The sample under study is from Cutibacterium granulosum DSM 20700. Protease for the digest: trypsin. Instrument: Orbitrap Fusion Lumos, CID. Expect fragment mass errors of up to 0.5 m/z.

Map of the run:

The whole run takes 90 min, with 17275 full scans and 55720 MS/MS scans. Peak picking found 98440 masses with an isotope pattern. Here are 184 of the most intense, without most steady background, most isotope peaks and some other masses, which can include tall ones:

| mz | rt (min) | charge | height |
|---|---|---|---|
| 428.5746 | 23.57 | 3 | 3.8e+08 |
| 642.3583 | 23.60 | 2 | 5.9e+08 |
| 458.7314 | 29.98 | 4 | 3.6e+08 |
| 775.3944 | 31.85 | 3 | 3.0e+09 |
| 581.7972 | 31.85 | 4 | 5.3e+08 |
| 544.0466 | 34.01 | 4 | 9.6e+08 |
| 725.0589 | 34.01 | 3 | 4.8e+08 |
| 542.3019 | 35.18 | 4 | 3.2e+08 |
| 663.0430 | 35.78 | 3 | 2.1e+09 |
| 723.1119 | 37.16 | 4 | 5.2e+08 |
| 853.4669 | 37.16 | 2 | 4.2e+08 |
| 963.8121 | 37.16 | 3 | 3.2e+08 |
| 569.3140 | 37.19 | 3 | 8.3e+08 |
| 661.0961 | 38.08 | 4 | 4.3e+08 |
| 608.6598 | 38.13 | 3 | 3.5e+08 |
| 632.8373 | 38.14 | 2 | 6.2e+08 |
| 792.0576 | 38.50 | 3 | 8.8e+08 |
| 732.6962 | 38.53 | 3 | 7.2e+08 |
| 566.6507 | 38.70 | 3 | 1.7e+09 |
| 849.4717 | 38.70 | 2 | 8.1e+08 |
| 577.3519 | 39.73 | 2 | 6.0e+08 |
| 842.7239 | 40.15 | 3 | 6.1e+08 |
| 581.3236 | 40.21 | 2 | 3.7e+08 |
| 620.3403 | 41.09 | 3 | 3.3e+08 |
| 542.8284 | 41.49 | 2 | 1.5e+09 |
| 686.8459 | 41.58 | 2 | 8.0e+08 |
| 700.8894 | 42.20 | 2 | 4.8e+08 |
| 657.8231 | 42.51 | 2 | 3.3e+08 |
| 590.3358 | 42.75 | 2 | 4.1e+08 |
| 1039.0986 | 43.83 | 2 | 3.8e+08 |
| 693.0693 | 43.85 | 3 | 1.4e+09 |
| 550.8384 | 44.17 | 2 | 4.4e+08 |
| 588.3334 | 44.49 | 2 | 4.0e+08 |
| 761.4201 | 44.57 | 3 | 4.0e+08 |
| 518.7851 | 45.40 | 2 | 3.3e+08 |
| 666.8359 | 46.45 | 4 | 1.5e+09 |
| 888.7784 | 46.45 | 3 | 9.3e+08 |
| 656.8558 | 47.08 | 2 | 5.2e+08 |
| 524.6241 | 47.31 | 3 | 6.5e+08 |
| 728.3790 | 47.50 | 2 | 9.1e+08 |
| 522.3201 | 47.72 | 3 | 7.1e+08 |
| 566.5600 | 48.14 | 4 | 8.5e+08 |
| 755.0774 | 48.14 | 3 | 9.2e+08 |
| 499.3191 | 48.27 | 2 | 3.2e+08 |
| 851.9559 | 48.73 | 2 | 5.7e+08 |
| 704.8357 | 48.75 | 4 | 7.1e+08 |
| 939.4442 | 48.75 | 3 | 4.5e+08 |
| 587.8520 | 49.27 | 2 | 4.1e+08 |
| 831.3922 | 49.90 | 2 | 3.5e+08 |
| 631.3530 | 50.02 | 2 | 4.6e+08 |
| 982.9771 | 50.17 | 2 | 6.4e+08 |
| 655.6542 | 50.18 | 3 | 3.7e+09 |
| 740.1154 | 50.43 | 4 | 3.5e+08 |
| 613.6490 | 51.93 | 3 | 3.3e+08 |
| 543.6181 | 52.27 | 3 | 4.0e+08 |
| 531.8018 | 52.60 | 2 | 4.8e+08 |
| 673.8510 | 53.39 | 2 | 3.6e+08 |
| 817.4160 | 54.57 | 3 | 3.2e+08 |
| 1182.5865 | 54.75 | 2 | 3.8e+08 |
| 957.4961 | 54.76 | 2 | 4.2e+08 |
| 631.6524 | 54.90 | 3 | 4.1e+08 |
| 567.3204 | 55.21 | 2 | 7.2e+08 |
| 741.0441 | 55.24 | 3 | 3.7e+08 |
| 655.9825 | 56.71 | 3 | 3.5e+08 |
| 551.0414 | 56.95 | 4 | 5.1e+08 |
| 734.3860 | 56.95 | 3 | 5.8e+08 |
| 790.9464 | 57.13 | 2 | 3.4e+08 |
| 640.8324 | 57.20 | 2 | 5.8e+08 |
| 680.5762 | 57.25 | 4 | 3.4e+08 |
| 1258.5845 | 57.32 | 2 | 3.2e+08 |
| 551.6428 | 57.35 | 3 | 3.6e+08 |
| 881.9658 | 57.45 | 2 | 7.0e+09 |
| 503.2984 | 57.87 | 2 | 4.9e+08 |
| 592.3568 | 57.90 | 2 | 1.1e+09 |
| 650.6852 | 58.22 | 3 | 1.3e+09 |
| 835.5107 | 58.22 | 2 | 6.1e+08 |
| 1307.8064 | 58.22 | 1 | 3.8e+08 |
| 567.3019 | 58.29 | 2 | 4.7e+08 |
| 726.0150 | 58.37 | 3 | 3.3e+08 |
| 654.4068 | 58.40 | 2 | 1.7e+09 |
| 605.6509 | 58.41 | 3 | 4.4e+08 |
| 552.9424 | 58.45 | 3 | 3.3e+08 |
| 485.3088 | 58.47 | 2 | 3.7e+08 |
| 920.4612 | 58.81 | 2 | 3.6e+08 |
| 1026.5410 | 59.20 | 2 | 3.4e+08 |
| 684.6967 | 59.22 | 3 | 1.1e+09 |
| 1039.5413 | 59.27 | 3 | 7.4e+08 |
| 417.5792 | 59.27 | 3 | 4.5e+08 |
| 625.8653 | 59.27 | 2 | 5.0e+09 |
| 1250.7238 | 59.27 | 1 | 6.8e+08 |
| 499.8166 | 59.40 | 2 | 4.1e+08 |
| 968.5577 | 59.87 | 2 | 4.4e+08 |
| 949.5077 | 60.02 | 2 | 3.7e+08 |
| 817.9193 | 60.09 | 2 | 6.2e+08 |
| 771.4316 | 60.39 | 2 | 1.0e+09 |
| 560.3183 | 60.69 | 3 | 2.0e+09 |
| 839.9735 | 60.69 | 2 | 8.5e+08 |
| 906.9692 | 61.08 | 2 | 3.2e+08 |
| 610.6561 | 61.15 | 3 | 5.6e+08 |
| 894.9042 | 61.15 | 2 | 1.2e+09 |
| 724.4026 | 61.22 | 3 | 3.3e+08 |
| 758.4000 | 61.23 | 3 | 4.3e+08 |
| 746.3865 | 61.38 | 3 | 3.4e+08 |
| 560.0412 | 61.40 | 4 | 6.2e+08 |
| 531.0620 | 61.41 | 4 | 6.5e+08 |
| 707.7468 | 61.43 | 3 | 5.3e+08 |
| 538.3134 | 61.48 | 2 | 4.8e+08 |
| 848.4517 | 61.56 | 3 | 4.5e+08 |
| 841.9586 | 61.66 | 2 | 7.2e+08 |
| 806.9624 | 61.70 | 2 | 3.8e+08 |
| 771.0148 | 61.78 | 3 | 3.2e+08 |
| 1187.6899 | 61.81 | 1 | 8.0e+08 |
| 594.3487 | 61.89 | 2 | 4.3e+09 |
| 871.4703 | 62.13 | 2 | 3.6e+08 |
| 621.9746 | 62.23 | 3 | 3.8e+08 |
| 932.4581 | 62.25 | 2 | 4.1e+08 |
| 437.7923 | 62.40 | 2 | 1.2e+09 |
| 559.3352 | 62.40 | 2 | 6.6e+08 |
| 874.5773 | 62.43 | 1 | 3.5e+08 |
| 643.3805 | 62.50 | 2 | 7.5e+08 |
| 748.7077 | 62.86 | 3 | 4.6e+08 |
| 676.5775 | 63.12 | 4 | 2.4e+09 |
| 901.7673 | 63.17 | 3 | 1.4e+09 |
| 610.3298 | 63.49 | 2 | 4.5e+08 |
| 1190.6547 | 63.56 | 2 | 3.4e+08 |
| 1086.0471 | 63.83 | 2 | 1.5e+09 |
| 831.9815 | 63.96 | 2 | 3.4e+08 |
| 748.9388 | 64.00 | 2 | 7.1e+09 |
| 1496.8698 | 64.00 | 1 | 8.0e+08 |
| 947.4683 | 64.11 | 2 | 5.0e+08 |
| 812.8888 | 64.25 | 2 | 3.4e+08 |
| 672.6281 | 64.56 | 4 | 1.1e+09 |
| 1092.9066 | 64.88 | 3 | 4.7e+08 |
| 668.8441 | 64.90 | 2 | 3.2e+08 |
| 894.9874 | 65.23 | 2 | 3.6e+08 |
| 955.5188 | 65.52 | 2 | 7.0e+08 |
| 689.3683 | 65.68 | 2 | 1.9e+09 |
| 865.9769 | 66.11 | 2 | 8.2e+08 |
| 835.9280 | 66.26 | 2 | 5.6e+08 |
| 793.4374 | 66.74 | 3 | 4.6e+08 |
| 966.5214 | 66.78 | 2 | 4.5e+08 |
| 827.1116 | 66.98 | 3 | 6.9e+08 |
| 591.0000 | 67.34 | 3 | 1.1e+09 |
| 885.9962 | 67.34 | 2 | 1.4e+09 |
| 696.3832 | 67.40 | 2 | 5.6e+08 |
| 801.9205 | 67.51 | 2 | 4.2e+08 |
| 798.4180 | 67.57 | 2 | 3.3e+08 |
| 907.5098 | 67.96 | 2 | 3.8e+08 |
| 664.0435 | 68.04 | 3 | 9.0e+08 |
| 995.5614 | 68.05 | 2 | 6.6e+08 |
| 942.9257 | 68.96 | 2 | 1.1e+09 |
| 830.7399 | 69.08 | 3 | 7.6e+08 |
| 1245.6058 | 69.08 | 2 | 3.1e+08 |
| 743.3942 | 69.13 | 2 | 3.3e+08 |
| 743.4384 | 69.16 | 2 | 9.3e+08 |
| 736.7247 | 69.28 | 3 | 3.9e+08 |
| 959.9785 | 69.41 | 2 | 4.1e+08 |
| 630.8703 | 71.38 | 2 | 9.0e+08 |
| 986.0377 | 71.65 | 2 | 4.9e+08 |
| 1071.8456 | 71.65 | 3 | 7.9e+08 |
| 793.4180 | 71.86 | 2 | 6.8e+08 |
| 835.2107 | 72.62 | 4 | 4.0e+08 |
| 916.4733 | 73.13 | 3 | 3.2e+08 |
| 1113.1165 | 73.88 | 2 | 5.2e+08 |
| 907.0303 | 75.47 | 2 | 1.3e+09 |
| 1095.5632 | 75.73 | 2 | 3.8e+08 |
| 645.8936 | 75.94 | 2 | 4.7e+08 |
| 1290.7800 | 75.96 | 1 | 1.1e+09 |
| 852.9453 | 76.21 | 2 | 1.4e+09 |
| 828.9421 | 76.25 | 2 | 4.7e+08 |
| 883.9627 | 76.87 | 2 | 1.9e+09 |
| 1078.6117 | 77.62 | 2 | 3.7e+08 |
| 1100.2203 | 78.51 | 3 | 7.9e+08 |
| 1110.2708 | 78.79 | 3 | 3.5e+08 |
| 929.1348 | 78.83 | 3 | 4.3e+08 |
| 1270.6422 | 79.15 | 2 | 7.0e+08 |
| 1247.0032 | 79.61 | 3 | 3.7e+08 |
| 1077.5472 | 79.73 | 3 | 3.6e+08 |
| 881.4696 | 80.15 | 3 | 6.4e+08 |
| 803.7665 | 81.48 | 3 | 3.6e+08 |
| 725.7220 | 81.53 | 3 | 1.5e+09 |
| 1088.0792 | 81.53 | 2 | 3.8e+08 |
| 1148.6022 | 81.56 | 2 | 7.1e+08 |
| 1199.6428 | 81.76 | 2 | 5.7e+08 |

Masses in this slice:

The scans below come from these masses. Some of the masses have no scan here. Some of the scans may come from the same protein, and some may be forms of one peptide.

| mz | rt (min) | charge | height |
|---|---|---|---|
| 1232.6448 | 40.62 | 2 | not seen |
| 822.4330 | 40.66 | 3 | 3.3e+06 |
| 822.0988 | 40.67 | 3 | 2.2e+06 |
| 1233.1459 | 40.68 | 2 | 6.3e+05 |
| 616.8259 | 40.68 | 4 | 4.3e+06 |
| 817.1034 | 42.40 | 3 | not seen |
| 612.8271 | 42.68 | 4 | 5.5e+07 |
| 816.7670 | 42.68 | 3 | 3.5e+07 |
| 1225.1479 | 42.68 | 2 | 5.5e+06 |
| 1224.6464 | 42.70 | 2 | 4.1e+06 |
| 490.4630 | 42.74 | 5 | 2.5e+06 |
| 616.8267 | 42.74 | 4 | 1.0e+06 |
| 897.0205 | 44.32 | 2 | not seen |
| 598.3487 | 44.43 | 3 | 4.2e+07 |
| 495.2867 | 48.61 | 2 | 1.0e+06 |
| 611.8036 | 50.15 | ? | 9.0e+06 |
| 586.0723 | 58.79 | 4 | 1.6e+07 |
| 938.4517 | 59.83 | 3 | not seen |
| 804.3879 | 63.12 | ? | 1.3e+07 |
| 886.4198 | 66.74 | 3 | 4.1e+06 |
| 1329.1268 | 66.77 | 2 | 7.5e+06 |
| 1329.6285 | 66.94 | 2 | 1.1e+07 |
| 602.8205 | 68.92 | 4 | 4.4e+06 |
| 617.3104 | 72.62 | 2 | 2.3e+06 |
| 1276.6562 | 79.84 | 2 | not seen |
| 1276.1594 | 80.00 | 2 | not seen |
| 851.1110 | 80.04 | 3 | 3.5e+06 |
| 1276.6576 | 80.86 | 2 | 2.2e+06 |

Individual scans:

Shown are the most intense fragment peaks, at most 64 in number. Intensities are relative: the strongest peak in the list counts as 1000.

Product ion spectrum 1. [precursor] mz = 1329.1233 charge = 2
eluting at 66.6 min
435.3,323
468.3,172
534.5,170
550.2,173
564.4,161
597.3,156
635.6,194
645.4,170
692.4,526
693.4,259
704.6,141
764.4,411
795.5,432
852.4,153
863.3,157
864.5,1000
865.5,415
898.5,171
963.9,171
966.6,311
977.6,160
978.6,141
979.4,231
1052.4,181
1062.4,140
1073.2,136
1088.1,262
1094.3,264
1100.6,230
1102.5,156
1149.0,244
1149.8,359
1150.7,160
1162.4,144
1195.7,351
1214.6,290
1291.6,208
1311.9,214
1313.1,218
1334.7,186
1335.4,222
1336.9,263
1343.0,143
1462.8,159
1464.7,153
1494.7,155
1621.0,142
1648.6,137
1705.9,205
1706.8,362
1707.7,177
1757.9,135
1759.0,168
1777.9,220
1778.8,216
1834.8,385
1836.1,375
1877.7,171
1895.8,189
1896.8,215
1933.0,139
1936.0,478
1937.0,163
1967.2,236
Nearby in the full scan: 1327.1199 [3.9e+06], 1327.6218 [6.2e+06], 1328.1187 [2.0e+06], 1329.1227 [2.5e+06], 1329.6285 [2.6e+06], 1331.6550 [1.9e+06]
Peptide call: YGC(cam)TLQTGAQDQWGNITAGAEFIR - 90%
Protein: Tyrosine--tRNA ligase (tyrS, U1F7P7)
Peak identities:
  435.3 y3
  564.4 y4
  692.4 y6
  693.4 y6+i
  863.3 b8-H2O
  864.5 y8
  865.5 y8+i
  977.6 y9
  1195.7 b11
  1334.7 y12
  1462.8 y13
  1705.9 y15

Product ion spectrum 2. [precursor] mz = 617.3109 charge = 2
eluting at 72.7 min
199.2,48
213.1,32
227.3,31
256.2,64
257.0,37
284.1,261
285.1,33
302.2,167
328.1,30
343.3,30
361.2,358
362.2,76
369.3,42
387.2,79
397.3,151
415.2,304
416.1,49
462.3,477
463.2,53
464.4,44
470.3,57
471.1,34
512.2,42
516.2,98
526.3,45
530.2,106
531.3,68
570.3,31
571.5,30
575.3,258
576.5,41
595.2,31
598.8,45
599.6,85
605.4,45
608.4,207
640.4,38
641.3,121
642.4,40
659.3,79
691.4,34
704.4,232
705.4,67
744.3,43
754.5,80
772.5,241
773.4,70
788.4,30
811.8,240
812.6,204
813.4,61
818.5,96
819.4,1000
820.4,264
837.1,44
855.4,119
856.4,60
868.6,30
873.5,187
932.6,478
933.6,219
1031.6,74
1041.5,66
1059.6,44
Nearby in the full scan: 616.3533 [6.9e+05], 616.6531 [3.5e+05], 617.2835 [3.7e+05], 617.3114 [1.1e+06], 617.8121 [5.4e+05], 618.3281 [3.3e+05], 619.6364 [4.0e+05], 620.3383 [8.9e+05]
Peptide call: N(deam)SVLDELTWR - 99%
Protein: Tyrosine--tRNA ligase (tyrS, U1F7P7)
Peak identities:
  284.1 b3-H2O
  302.2 b3
  361.2 y2
  362.2 y2+i
  387.2 a4
  397.3 b4-H2O
  415.2 b4
  416.1 b4+i
  462.3 y3
  463.2 y3+i
  512.2 b5-H2O
  516.2 y8²⁺
  530.2 b5
  575.3 y4
  576.5 y4+i
  608.4 p-H2O²⁺
  641.3 b6-H2O
  659.3 b6
  704.4 y5
  705.4 y5+i
  772.5 b7
  773.4 b7+i
  819.4 y6
  820.4 y6+i
  855.4 b8-H2O
  873.5 b8
  932.6 y7
  933.6 y7+i
  1041.5 b9-H2O
  1059.6 b9

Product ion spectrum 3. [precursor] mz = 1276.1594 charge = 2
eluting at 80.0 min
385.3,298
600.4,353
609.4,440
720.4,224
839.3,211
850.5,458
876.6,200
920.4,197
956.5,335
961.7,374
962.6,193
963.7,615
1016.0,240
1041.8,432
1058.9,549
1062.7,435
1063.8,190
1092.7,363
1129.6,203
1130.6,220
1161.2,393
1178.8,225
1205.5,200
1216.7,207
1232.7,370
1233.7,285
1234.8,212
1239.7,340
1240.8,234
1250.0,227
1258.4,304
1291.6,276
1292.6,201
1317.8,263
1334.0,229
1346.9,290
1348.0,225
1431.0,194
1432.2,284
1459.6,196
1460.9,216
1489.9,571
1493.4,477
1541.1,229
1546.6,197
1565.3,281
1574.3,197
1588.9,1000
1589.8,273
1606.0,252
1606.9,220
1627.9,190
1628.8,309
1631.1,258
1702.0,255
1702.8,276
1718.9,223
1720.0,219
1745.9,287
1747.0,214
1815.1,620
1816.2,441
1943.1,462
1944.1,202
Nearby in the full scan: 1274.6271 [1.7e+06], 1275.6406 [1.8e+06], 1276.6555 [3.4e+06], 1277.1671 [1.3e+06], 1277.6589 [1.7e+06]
Peptide call: RLDSGISFSEFSYVLLQSLDFK - 99%
Protein: Tyrosine--tRNA ligase (tyrS, U1F7P7)
Peak identities:
  385.3 b3
  609.4 y5
  720.4 y6-NH3
  850.5 y7
  876.6 b8
  963.7 y8 or b9
  1062.7 y9
  1063.8 y9+i
  1092.7 b10
  1239.7 b11
  1240.8 b11+i
  1489.9 b13
  1588.9 y13
  1589.8 y13+i
  1702.0 b15
  1702.8 b15+i
  1815.1 b16
  1816.2 b16+i
  1943.1 b17
  1944.1 b17+i

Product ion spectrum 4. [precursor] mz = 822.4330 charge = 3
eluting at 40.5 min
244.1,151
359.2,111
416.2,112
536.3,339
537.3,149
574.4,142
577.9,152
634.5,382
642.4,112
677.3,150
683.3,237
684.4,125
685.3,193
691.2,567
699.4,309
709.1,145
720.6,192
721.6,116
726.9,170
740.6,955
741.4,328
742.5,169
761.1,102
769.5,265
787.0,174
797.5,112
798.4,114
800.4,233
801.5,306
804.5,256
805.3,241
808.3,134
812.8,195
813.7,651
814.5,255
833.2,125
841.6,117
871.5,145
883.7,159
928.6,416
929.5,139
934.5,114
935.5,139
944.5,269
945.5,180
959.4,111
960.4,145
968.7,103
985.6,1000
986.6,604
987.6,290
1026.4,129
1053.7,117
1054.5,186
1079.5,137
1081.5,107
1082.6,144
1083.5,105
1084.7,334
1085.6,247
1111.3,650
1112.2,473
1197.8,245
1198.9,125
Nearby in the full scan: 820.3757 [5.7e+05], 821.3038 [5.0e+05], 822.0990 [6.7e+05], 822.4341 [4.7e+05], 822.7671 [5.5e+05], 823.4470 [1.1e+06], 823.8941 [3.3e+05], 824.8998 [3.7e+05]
Peptide call: AM(ox)QEHGHHPLLLVGGATGLIGDPK via the M+1 peak - 95%
Protein: Tyrosine--tRNA ligase (tyrS, U1F7P7)
Peak identities:
  244.1 y2
  359.2 y3
  416.2 y4
  577.9 b10²⁺
  634.5 b11²⁺
  642.4 y6
  691.2 b12²⁺
  699.4 y7
  740.6 b13²⁺
  761.1 y16²⁺
  797.5 b15²⁺
  800.4 y8
  833.2 b16²⁺
  871.5 y9
  883.7 b17²⁺
  928.6 y10
  929.5 y10+i
  944.5 b8
  945.5 b8+i
  968.7 b19²⁺ or y11-NH3
  985.6 y11
  986.6 y11+i
  1053.7 b21²⁺
  1084.7 y12
  1085.6 y12+i
  1111.3 b22²⁺
  1197.8 y13
  1198.9 y13+i

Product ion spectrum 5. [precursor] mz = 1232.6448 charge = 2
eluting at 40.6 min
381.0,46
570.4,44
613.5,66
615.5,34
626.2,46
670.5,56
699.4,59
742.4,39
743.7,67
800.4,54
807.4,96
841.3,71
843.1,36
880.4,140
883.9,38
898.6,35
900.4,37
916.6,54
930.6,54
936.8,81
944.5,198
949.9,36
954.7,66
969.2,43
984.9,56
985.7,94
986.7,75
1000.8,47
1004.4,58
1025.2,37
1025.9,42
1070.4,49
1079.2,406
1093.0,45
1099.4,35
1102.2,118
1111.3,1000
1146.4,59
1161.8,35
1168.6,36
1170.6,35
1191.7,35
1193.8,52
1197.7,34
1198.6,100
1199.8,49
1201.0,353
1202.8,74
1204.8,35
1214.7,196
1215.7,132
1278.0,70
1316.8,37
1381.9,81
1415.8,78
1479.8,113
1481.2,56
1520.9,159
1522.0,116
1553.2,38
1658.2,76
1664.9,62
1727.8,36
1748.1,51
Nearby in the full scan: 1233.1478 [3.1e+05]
Peptide call: AM(ox)QEHGHHPLLLVGGATGLIGDPK - 90%
Protein: Tyrosine--tRNA ligase (tyrS, U1F7P7)
Peak identities:
  613.5 b5
  670.5 b6
  699.4 y7
  800.4 y8
  807.4 b7
  944.5 b8
  985.7 y11
  986.7 y11+i
  1102.2 b22-H2O²⁺
  1111.3 b22²⁺
  1197.7 y13
  1479.8 b13
  1520.9 y16
  1522.0 y16+i
  1658.2 y17
  1664.9 b16
  1748.1 b17-H2O

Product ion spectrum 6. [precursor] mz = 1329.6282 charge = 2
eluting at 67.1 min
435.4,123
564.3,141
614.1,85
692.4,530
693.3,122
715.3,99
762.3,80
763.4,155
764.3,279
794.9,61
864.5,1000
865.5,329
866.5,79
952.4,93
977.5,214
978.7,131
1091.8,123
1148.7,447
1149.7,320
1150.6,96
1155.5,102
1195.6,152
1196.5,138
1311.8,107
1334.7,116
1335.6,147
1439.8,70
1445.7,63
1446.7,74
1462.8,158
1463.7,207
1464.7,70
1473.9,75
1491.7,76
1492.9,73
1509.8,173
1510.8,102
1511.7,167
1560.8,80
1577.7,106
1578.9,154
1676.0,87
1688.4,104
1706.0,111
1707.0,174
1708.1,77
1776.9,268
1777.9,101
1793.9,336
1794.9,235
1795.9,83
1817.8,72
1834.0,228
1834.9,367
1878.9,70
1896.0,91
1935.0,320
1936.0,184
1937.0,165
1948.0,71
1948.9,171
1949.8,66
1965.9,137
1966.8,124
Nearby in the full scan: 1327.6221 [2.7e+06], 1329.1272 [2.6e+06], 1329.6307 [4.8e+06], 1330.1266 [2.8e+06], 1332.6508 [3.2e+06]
Peptide call: YGC(cam)TLQTGAQDQWGN(deam)ITAGAEFIR - 40%; alternatively YGC(cam)TLQTGAQDQWGNITAGAEFIR via the M+1 peak - 30%; alternatively YGC(cam)TLQTGAQDQ(deam)WGNITAGAEFIR - 15%
The 1 Da shift has two readings: isotope or deamidation.
Protein: Tyrosine--tRNA ligase (tyrS, U1F7P7)
Peak identities (best match):
  435.4 y3
  564.3 y4
  692.4 y6
  693.3 y6+i
  763.4 y7
  864.5 y8
  865.5 y8+i
  952.4 b9
  977.5 y9
  1195.6 b11
  1196.5 b11+i
  1335.6 y12
  1445.7 y13-H2O
  1446.7 y13-NH3
  1463.7 y13
  1464.7 y13+i
  1491.7 b13-H2O
  1492.9 b13-H2O+i
  1509.8 b13
  1510.8 b13+i
  1560.8 y14-H2O
  1578.9 y14
  1707.0 y15
  1708.1 y15+i
  1776.9 b16-H2O
  1817.8 y17-NH3
  1834.9 y17
  1878.9 b17-NH3
  1896.0 b17
  1948.9 b18-H2O

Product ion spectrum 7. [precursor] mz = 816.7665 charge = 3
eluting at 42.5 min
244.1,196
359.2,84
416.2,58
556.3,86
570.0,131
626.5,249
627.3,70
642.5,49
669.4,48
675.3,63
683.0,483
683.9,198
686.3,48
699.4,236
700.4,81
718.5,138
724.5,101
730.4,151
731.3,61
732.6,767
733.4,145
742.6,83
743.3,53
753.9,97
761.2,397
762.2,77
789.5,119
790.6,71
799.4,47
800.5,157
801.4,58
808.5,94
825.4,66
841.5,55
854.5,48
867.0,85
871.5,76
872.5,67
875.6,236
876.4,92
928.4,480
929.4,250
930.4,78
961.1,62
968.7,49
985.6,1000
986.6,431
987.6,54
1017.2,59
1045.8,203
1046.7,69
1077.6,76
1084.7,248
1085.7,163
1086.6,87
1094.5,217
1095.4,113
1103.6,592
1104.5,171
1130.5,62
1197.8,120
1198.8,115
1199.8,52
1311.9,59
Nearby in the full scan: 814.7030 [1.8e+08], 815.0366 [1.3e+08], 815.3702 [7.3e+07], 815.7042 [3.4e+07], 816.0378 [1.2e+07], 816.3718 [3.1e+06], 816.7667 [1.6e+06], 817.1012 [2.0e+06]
Relative to scan 5, this peptide measures about 16.00 Da lighter. Shared peaks include that scan's y7, y8, y11 and y13. Shifted by that mass: scan 5's b8 to 928.4.
Peptide call: AMQEHGHHPLLLVGGATGLIGDPK - 99%
Protein: Tyrosine--tRNA ligase (tyrS, U1F7P7)
Peak identities:
  244.1 y2
  359.2 y3
  416.2 y4
  570.0 b10²⁺
  626.5 b11²⁺
  642.5 y6
  683.0 b12²⁺
  699.4 y7
  700.4 y7+i
  732.6 b13²⁺
  761.2 y16²⁺ or b14²⁺
  789.5 b15²⁺
  800.5 y8
  801.4 y8+i
  854.5 y9-NH3
  871.5 y9
  875.6 b17²⁺
  928.4 b8
  929.4 b8+i
  985.6 y11
  986.6 y11+i
  1017.2 b20²⁺
  1045.8 b21²⁺
  1084.7 y12
  1085.7 y12+i
  1197.8 y13

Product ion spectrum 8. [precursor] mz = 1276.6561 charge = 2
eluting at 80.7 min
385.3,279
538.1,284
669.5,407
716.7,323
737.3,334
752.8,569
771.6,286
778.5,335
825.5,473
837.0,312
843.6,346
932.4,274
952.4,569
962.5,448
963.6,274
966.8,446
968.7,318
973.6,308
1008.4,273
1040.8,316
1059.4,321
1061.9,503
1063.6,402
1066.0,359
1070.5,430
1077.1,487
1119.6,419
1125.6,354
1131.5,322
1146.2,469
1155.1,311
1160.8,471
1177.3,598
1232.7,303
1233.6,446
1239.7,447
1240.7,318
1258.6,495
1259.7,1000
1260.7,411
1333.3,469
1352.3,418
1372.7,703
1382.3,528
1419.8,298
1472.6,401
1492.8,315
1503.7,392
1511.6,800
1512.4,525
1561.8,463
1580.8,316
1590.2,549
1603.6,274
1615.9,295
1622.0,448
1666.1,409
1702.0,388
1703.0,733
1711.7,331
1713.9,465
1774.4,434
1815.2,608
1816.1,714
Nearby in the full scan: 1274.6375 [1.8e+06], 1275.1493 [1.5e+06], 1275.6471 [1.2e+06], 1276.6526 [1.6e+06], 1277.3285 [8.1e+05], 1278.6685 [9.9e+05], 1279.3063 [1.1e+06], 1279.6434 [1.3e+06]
Peptide call: none found

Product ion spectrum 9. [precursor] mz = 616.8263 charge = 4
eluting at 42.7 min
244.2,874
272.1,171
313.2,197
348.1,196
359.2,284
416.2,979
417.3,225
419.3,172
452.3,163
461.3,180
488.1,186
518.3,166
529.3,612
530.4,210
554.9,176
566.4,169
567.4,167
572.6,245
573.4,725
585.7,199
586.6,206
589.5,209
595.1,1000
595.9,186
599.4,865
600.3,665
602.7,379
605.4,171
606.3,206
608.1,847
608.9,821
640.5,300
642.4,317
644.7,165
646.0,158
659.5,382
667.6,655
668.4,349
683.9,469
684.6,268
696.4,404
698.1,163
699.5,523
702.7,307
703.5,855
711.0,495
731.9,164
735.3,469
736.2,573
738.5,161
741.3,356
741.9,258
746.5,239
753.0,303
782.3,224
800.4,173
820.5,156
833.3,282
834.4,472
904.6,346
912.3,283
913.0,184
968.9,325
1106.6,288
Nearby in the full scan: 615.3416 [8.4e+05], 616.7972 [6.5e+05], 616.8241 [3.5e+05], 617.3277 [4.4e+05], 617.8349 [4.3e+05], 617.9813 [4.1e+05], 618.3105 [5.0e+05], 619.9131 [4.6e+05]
Relative to scan 7, the neutral mass is about 16.00 Da heavier. Recurring here: that scan's y2, y3, y4, y6, y7 and y8.
Peptide call: AM(ox)QEHGHHPLLLVGGATGLIGDPK - 90%
Protein: Tyrosine--tRNA ligase (tyrS, U1F7P7)
Peak identities:
  244.2 y2
  359.2 y3
  416.2 y4
  417.3 y4+i
  529.3 y5
  530.4 y5+i
  589.5 b17³⁺
  599.4 y13²⁺
  642.4 y6
  683.9 b20³⁺
  699.5 y7
  702.7 b21³⁺
  741.3 b22³⁺
  800.4 y8
  820.5 y17-H2O²⁺
  912.3 b18²⁺
  968.9 b19²⁺

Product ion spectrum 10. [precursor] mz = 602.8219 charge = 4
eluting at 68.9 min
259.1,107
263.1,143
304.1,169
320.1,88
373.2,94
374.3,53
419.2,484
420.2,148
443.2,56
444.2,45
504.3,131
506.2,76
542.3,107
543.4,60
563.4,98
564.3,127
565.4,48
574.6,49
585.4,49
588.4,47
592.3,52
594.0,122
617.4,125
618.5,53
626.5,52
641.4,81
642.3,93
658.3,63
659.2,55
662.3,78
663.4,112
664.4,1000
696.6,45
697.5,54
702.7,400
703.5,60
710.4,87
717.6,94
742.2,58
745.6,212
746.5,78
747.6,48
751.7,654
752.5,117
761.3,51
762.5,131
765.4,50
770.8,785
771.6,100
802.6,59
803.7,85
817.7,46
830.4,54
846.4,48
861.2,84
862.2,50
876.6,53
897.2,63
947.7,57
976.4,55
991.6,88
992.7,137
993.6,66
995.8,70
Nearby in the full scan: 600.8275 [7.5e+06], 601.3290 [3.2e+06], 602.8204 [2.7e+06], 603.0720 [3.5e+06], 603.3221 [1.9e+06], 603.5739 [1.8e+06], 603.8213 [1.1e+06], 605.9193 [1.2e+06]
Peptide call: VGFDPTASSLHIGHLMQLMVVR - 99%
Protein: Tyrosine--tRNA ligase (tyrS, U1F7P7)
Peak identities:
  304.1 b3
  373.2 y3 or y6²⁺
  419.2 b4
  420.2 b4+i
  504.3 y4
  617.4 y5
  618.5 y5+i
  664.4 y18³⁺
  702.7 y19³⁺
  710.4 b14²⁺
  717.6 y12²⁺
  751.7 y20³⁺
  770.8 y21³⁺
  817.7 y14²⁺
  861.2 y15²⁺
  876.6 y7

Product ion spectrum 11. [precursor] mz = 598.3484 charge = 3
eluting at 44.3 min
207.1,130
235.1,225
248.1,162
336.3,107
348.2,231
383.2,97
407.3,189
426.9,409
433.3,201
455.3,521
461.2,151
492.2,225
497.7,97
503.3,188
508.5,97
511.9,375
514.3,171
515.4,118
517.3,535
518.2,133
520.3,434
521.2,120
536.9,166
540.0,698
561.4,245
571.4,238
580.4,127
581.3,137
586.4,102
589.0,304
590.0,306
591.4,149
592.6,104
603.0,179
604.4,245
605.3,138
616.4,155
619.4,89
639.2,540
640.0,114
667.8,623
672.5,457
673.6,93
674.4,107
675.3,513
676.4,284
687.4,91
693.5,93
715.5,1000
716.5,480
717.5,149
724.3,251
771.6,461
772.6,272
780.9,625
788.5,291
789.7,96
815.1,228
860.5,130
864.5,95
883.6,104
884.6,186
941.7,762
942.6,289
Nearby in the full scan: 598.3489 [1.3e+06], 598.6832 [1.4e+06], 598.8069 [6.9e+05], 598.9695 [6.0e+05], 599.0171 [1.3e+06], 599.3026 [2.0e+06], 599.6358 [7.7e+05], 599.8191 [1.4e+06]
Peptide call: RTSGDVVHGLVTPLLTK - 99%
Protein: Tyrosine--tRNA ligase (tyrS, U1F7P7)
Peak identities:
  248.1 y2
  426.9 b8²⁺
  455.3 b9²⁺
  511.9 b10²⁺
  517.3 b5
  518.2 b5+i
  540.0 y10²⁺
  561.4 b11²⁺
  571.4 y5
  603.0 b12-H2O²⁺
  616.4 b6
  639.2 y12²⁺
  672.5 y6
  673.6 y6+i
  687.4 a7 or y13-H2O²⁺
  715.5 b7
  716.5 b7+i
  771.6 y7
  772.6 y7+i
  884.6 y8
  941.7 y9
  942.6 y9+i

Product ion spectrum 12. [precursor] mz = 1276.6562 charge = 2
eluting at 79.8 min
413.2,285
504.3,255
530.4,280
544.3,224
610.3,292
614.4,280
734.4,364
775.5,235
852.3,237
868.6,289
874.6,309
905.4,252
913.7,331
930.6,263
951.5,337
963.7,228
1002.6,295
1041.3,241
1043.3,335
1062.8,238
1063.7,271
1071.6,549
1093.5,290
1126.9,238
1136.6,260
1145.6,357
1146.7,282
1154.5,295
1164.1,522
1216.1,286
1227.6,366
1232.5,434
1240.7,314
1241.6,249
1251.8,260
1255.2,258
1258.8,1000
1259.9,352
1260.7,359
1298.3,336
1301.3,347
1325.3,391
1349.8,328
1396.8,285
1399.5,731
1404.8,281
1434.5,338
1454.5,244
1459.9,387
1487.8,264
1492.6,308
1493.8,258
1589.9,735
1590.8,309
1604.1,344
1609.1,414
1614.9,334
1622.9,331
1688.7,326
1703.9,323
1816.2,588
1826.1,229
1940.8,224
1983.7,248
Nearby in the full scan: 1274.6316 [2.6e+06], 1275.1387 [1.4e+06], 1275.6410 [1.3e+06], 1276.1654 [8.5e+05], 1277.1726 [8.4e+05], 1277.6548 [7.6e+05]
Peptide call: not identified

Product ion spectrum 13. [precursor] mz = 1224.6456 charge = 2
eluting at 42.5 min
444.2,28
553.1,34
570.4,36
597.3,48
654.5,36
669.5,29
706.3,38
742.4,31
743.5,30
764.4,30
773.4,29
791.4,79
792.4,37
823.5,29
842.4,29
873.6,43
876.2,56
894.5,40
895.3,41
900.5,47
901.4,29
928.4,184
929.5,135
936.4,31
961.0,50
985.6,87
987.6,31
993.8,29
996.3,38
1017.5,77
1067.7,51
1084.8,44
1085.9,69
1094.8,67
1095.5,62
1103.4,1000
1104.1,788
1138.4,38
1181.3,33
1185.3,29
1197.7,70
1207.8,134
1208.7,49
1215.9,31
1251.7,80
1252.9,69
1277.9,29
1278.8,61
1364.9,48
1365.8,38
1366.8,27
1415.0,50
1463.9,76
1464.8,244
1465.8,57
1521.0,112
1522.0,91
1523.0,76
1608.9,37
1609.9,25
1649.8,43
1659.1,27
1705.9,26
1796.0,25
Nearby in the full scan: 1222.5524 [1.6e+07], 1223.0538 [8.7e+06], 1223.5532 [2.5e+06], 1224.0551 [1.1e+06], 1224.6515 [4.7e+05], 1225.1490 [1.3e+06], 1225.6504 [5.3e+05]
Same neutral mass as scan 7, in a different charge state and at about the same time. Shared peaks include scan 7's b8, y11 and y13.
Peptide call: AMQEHGHHPLLLVGGATGLIGDPK - 90%
Protein: Tyrosine--tRNA ligase (tyrS, U1F7P7)
Peak identities:
  597.3 b5
  773.4 b7-H2O
  791.4 b7
  792.4 b7+i
  900.5 a8
  928.4 b8
  929.5 b8+i
  985.6 y11
  1067.7 y12-NH3
  1103.4 b22²⁺
  1197.7 y13
  1251.7 b11
  1252.9 b11+i
  1364.9 b12
  1365.8 b12+i
  1463.9 b13
  1521.0 y16
  1522.0 y16+i

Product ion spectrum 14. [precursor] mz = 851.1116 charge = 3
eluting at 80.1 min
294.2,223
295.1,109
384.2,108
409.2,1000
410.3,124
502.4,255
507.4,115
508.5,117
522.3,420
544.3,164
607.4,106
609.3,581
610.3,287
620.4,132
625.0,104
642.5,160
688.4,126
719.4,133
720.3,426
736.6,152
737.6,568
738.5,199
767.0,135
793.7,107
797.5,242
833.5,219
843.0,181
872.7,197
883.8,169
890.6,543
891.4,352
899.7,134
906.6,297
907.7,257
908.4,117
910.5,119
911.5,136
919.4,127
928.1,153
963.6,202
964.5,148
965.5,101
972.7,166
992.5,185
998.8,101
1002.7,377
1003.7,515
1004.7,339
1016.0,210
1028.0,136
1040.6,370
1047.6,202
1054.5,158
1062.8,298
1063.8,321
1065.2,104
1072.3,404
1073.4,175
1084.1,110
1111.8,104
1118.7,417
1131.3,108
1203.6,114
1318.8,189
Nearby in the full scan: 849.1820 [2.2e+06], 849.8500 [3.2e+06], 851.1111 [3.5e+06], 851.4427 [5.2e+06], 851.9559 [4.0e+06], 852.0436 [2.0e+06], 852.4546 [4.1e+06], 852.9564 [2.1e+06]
Peptide call: RLDSGISFSEFSYVLLQSLDFK - 99%
Protein: Tyrosine--tRNA ligase (tyrS, U1F7P7)
Peak identities:
  294.2 y2
  409.2 y3
  410.3 y3+i
  522.3 y4
  609.3 y5
  610.3 y5+i
  620.4 b11²⁺
  642.5 b6
  719.4 y6-H2O
  720.3 y6-NH3
  736.6 b13-H2O²⁺
  963.6 y8 or b9
  1040.6 y18²⁺
  1072.3 b19²⁺
  1084.1 y19²⁺

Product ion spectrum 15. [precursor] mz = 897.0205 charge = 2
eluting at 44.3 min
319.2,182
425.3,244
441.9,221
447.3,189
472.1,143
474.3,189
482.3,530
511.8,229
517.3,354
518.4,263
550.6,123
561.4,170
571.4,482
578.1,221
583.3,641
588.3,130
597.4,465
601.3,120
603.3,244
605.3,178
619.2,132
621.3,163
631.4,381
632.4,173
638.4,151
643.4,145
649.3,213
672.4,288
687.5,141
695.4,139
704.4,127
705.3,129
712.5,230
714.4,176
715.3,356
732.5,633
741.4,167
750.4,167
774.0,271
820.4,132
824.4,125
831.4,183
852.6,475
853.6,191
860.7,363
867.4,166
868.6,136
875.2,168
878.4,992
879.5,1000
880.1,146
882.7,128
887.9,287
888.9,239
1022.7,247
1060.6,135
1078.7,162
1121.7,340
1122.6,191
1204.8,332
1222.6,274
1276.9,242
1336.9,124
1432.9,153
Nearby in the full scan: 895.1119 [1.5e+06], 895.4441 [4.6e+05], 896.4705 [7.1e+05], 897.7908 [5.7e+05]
Same neutral mass as scan 11, at another charge and at about the same time. The peaks in common include that scan's b5, b7, y5 and y6.
Peptide call: RTSGDVVHGLVTPLLTK - 99%
Protein: Tyrosine--tRNA ligase (tyrS, U1F7P7)
Peak identities:
  474.3 y4
  517.3 b5
  571.4 y5
  588.3 a6
  672.4 y6
  687.5 a7 or y13-H2O²⁺
  715.3 b7
  852.6 b8
  853.6 b8+i
  887.9 p-H2O²⁺
  1022.7 b10
  1060.6 y10-H2O
  1078.7 y10
  1121.7 b11
  1122.6 b11+i
  1204.8 b12-H2O
  1222.6 b12
  1276.9 y12
  1432.9 b14

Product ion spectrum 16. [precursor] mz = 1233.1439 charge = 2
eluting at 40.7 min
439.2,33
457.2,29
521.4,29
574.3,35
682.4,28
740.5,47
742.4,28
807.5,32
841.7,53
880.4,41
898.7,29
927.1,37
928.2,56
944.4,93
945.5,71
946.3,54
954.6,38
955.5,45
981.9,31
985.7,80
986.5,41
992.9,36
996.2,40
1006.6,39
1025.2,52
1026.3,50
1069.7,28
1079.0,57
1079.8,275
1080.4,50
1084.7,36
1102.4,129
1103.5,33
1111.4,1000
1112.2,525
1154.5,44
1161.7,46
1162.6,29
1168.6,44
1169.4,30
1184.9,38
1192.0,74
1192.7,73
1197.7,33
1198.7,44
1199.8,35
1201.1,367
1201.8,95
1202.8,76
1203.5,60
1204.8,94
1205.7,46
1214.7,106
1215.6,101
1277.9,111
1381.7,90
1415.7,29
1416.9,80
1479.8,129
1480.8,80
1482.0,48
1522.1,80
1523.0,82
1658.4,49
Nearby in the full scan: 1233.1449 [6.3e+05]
Peptide call: AM(ox)QEHGHHPLLLVGGATGLIGDPK via the M+1 peak - 55%
Protein: Tyrosine--tRNA ligase (tyrS, U1F7P7), if the peptide is right
Peak identities:
  682.4 y7-NH3
  807.5 b7
  944.4 b8
  945.5 b8+i
  985.7 y11
  1084.7 y12
  1111.4 b22²⁺
  1154.5 b10
  1197.7 y13
  1479.8 b13
  1480.8 b13+i

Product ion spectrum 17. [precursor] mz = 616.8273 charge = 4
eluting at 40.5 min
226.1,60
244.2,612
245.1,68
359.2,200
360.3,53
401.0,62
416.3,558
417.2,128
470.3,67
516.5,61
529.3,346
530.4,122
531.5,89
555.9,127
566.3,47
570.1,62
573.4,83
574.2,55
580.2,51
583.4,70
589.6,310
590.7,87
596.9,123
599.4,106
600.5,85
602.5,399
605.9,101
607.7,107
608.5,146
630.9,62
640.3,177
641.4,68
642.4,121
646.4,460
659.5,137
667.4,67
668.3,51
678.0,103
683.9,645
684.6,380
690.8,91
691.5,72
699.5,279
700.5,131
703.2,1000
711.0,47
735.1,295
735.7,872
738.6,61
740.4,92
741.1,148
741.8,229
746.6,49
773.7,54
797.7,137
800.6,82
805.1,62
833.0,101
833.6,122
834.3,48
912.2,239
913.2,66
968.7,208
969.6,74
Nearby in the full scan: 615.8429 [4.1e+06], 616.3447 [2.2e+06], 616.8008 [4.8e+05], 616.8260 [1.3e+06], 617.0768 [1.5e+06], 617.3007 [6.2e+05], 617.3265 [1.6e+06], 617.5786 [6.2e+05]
Same precursor as scan 9, but 2 min earlier. Shared peaks include scan 9's b20³⁺, y2, y3, y4, y5, y6, y7 and y8.
Peptide call: AM(ox)QEHGHHPLLLVGGATGLIGDPK - 98%
Protein: Tyrosine--tRNA ligase (tyrS, U1F7P7)
Peak identities:
  226.1 y2-H2O
  244.2 y2
  359.2 y3
  360.3 y3+i
  416.3 y4
  417.2 y4+i
  529.3 y5
  530.4 y5+i
  555.9 b16³⁺
  589.6 b17³⁺
  599.4 y13²⁺ or y18³⁺
  608.5 b18³⁺
  642.4 y6
  646.4 b19³⁺
  683.9 b20³⁺
  690.8 b12²⁺
  699.5 y7
  700.5 y7+i
  740.4 b13²⁺
  797.7 b15²⁺
  800.6 y8
  833.0 b16²⁺
  912.2 b18²⁺
  968.7 b19²⁺

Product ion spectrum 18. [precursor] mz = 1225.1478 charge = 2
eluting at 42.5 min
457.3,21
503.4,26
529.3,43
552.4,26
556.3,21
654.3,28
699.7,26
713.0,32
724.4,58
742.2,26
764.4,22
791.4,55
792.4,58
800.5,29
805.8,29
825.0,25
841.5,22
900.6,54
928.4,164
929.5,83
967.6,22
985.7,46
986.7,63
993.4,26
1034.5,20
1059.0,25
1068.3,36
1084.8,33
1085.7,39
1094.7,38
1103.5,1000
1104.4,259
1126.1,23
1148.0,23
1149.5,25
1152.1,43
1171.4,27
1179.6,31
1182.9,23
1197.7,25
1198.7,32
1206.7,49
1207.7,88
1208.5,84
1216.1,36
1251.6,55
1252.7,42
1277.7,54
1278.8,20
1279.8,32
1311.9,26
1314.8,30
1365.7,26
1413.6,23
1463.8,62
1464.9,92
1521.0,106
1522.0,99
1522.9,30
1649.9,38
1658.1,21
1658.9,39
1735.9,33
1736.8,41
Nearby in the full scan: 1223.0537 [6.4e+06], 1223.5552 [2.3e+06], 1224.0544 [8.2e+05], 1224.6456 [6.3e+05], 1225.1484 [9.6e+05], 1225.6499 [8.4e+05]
Relative to scan 7, this peptide measures about 1.00 Da heavier. Recurring here: scan 7's y7, y8, y11, y12 and y13.
Peptide call: AMQ(deam)EHGHHPLLLVGGATGLIGDPK - 75%; alternatively AMQEHGHHPLLLVGGATGLIGDPK via the M+1 peak - 15%
The 1 Da shift has two readings: isotope or deamidation.
Protein: Tyrosine--tRNA ligase (tyrS, U1F7P7)
Peak identities (best match):
  529.3 y5
  699.7 y7
  764.4 a7
  792.4 b7
  800.5 y8
  928.4 y10
  967.6 y11-H2O
  985.7 y11
  1084.8 y12
  1103.5 b22²⁺
  1197.7 y13
  1365.7 b12
  1464.9 b13
  1521.0 y16
  1649.9 b16
  1658.1 y17

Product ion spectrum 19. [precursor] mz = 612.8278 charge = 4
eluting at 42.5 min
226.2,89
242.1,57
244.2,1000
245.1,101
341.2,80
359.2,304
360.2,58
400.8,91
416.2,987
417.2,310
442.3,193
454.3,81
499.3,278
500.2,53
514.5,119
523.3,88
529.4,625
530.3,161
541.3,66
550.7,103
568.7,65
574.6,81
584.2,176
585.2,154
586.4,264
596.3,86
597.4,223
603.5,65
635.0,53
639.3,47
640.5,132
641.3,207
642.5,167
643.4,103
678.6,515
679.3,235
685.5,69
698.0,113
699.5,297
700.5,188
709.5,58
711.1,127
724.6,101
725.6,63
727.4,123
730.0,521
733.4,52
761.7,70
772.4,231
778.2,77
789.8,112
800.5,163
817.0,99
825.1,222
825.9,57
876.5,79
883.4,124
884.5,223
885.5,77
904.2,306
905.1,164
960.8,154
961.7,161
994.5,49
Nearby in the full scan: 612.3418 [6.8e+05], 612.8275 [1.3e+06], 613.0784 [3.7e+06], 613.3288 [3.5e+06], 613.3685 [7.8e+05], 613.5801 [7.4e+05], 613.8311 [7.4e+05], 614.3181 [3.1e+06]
Same neutral mass as scan 7, in a different charge state and at about the same time. The peaks in common include scan 7's b15²⁺, y2, y3, y4, y6, y7 and y8.
Peptide call: AMQEHGHHPLLLVGGATGLIGDPK - 90%
Protein: Tyrosine--tRNA ligase (tyrS, U1F7P7)
Peak identities:
  226.2 y2-H2O
  244.2 y2
  359.2 y3
  360.2 y3+i
  400.8 y8²⁺
  416.2 y4
  417.2 y4+i
  529.4 y5
  530.3 y5+i
  642.5 y6
  678.6 b20³⁺
  699.5 y7
  789.8 b15²⁺
  800.5 y8
  825.1 b16²⁺
  904.2 b18²⁺
  960.8 b19²⁺

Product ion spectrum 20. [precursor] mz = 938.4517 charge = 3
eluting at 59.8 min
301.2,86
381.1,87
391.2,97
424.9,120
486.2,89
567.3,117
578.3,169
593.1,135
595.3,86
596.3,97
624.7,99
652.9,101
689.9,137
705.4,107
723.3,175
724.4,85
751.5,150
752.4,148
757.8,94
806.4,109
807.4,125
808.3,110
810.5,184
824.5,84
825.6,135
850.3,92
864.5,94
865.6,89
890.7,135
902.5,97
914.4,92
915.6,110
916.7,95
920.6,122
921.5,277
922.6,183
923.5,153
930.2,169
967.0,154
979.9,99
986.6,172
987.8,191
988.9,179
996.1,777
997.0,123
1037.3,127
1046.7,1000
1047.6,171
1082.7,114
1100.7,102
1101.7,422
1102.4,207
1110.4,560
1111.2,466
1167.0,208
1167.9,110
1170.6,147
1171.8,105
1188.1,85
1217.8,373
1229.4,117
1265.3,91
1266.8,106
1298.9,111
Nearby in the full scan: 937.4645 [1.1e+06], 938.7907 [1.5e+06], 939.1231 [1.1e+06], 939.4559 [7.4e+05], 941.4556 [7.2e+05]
Peptide call: YGC(cam)TLQTGAQDQWGNITAGAEFIRR - 90%
Protein: Tyrosine--tRNA ligase (tyrS, U1F7P7)
Peak identities:
  381.1 b3
  424.9 y7²⁺
  567.3 a5 or y10²⁺
  595.3 b5
  652.9 y12²⁺
  705.4 b6-H2O
  723.3 b6
  724.4 b6+i
  807.4 b7-NH3
  824.5 b7
  902.5 y8-NH3
  967.0 y17²⁺
  1110.4 y20²⁺
  1167.0 y21²⁺

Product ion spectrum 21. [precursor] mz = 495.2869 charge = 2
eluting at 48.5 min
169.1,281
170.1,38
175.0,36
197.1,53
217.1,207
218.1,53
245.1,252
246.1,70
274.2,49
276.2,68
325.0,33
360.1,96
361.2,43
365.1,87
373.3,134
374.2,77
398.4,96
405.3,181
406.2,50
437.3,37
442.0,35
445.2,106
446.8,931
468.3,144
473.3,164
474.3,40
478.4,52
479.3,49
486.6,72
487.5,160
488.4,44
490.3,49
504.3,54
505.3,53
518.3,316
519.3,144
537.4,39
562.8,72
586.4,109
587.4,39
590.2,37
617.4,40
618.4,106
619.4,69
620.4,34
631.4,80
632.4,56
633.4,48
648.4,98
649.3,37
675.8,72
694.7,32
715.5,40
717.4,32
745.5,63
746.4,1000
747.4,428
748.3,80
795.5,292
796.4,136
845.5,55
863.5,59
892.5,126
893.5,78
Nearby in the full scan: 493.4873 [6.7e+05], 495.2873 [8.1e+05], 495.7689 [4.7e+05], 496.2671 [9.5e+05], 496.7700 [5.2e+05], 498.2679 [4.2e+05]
Peptide call: LMQLMVVR - 70%
Protein: Tyrosine--tRNA ligase (tyrS, U1F7P7), if the peptide is right
Peak identities:
  175.0 y1
  217.1 a2
  245.1 b2
  274.2 y2
  373.3 y3 or b3
  468.3 b4-H2O
  504.3 y4
  745.5 y6

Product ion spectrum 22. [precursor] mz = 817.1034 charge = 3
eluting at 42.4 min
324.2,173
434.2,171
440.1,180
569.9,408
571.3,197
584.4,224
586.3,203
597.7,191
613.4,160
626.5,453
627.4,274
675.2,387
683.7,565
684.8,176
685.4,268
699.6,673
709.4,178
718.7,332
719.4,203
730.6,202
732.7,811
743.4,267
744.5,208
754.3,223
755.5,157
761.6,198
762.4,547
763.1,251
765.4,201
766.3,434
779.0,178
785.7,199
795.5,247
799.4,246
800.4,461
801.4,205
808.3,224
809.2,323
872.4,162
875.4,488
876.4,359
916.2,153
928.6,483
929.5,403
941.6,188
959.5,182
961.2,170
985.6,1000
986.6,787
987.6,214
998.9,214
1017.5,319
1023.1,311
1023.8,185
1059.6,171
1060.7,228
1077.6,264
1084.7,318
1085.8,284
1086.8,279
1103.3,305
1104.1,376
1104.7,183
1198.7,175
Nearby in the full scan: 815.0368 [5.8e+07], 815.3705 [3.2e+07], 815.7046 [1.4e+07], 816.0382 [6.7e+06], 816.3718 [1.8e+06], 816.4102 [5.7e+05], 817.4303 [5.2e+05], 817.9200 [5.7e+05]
Peptide call: AMQEHGHHPLLLVGGATGLIGDPK via the M+1 peak - 80%; alternatively AMQ(deam)EHGHHPLLLVGGATGLIGDPK - 10%
The 1 Da shift has two readings: isotope or deamidation.
Protein: Tyrosine--tRNA ligase (tyrS, U1F7P7)
Peak identities (best match):
  569.9 b10²⁺
  584.4 b17³⁺
  626.5 b11²⁺
  699.6 y7
  732.7 b13²⁺
  800.4 y8
  801.4 y8+i
  875.4 b17²⁺
  928.6 y10 or b8
  985.6 y11
  986.6 y11+i
  1017.5 b20²⁺
  1059.6 y21²⁺
  1084.7 y12
  1103.3 b22²⁺

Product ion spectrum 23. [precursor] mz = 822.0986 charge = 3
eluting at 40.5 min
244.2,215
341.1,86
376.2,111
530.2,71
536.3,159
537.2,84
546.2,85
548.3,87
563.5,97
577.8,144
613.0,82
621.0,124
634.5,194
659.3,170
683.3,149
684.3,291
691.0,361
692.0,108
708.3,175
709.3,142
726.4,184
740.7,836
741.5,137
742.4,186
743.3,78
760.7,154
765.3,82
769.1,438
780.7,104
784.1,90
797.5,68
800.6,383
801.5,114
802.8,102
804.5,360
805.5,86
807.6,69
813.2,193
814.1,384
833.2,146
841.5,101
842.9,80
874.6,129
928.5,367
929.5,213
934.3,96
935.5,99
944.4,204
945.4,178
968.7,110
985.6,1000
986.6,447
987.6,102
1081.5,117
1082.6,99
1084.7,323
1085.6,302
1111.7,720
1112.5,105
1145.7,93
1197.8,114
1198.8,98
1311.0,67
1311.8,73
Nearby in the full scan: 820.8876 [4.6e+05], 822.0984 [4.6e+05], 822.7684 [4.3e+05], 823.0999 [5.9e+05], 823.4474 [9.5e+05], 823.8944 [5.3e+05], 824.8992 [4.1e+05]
Same neutral mass as scan 5, in a different charge state and at about the same time. Recurring here: scan 5's b8, y8, y11 and y13.
Peptide call: AM(ox)QEHGHHPLLLVGGATGLIGDPK - 98%
Protein: Tyrosine--tRNA ligase (tyrS, U1F7P7)
Peak identities:
  244.2 y2
  577.8 b10²⁺
  634.5 b11²⁺
  691.0 b12²⁺
  740.7 b13²⁺
  769.1 b14²⁺
  797.5 b15²⁺
  800.6 y8
  801.5 y8+i
  833.2 b16²⁺
  874.6 b17-H2O²⁺
  928.5 y10
  929.5 y10+i
  944.4 b8
  968.7 b19²⁺
  985.6 y11
  986.6 y11+i
  1084.7 y12
  1197.8 y13
  1198.8 y13+i
  1311.0 y14

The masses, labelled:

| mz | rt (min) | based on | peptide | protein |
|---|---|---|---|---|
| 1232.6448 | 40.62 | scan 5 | AM(ox)QEHGHHPLLLVGGATGLIGDPK | tyrS |
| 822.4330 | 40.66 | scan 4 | AM(ox)QEHGHHPLLLVGGATGLIGDPK via the M+1 peak | tyrS |
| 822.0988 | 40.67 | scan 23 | AM(ox)QEHGHHPLLLVGGATGLIGDPK | tyrS |
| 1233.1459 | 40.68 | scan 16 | AM(ox)QEHGHHPLLLVGGATGLIGDPK via the M+1 peak (uncertain) | tyrS, if the peptide is right |
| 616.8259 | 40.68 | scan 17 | AM(ox)QEHGHHPLLLVGGATGLIGDPK | tyrS |
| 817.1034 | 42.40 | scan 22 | AMQEHGHHPLLLVGGATGLIGDPK via the M+1 peak (uncertain) | tyrS |
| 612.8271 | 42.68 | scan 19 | AMQEHGHHPLLLVGGATGLIGDPK | tyrS |
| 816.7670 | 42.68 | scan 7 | AMQEHGHHPLLLVGGATGLIGDPK | tyrS |
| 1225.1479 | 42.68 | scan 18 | AMQ(deam)EHGHHPLLLVGGATGLIGDPK (uncertain) | tyrS |
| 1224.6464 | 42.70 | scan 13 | AMQEHGHHPLLLVGGATGLIGDPK | tyrS |
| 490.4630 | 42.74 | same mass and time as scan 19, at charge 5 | AMQEHGHHPLLLVGGATGLIGDPK | tyrS |
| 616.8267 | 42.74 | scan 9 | AM(ox)QEHGHHPLLLVGGATGLIGDPK | tyrS |
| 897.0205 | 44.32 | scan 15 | RTSGDVVHGLVTPLLTK | tyrS |
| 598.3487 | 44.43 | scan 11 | RTSGDVVHGLVTPLLTK | tyrS |
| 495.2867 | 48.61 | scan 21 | LMQLMVVR (uncertain) | tyrS, if the peptide is right |
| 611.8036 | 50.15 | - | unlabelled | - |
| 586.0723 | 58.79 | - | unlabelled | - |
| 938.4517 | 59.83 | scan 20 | YGC(cam)TLQTGAQDQWGNITAGAEFIRR | tyrS |
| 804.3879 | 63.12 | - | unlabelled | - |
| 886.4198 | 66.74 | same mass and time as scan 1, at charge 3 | YGC(cam)TLQTGAQDQWGNITAGAEFIR | tyrS |
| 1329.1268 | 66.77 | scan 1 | YGC(cam)TLQTGAQDQWGNITAGAEFIR | tyrS |
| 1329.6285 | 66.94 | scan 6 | YGC(cam)TLQTGAQDQWGN(deam)ITAGAEFIR (uncertain) | tyrS |
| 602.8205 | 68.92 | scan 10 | VGFDPTASSLHIGHLMQLMVVR | tyrS |
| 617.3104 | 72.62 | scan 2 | N(deam)SVLDELTWR | tyrS |
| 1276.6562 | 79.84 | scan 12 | unlabelled | - |
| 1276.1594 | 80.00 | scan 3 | RLDSGISFSEFSYVLLQSLDFK | tyrS |
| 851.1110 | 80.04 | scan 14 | RLDSGISFSEFSYVLLQSLDFK | tyrS |
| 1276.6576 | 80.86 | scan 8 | unlabelled | - |

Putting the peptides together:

- Scans 1, 2, 3, 4, 5, 6, 7, 9, 10, 11, 13, 14, 15, 17, 18, 19, 20, 22 and 23: 7 peptides of Tyrosine--tRNA ligase (tyrS, U1F7P7). These scans cover residues 2-11, 36-81, 156-177 and 183-223 of its 418 residues. Scans 16 and 21 may belong here too.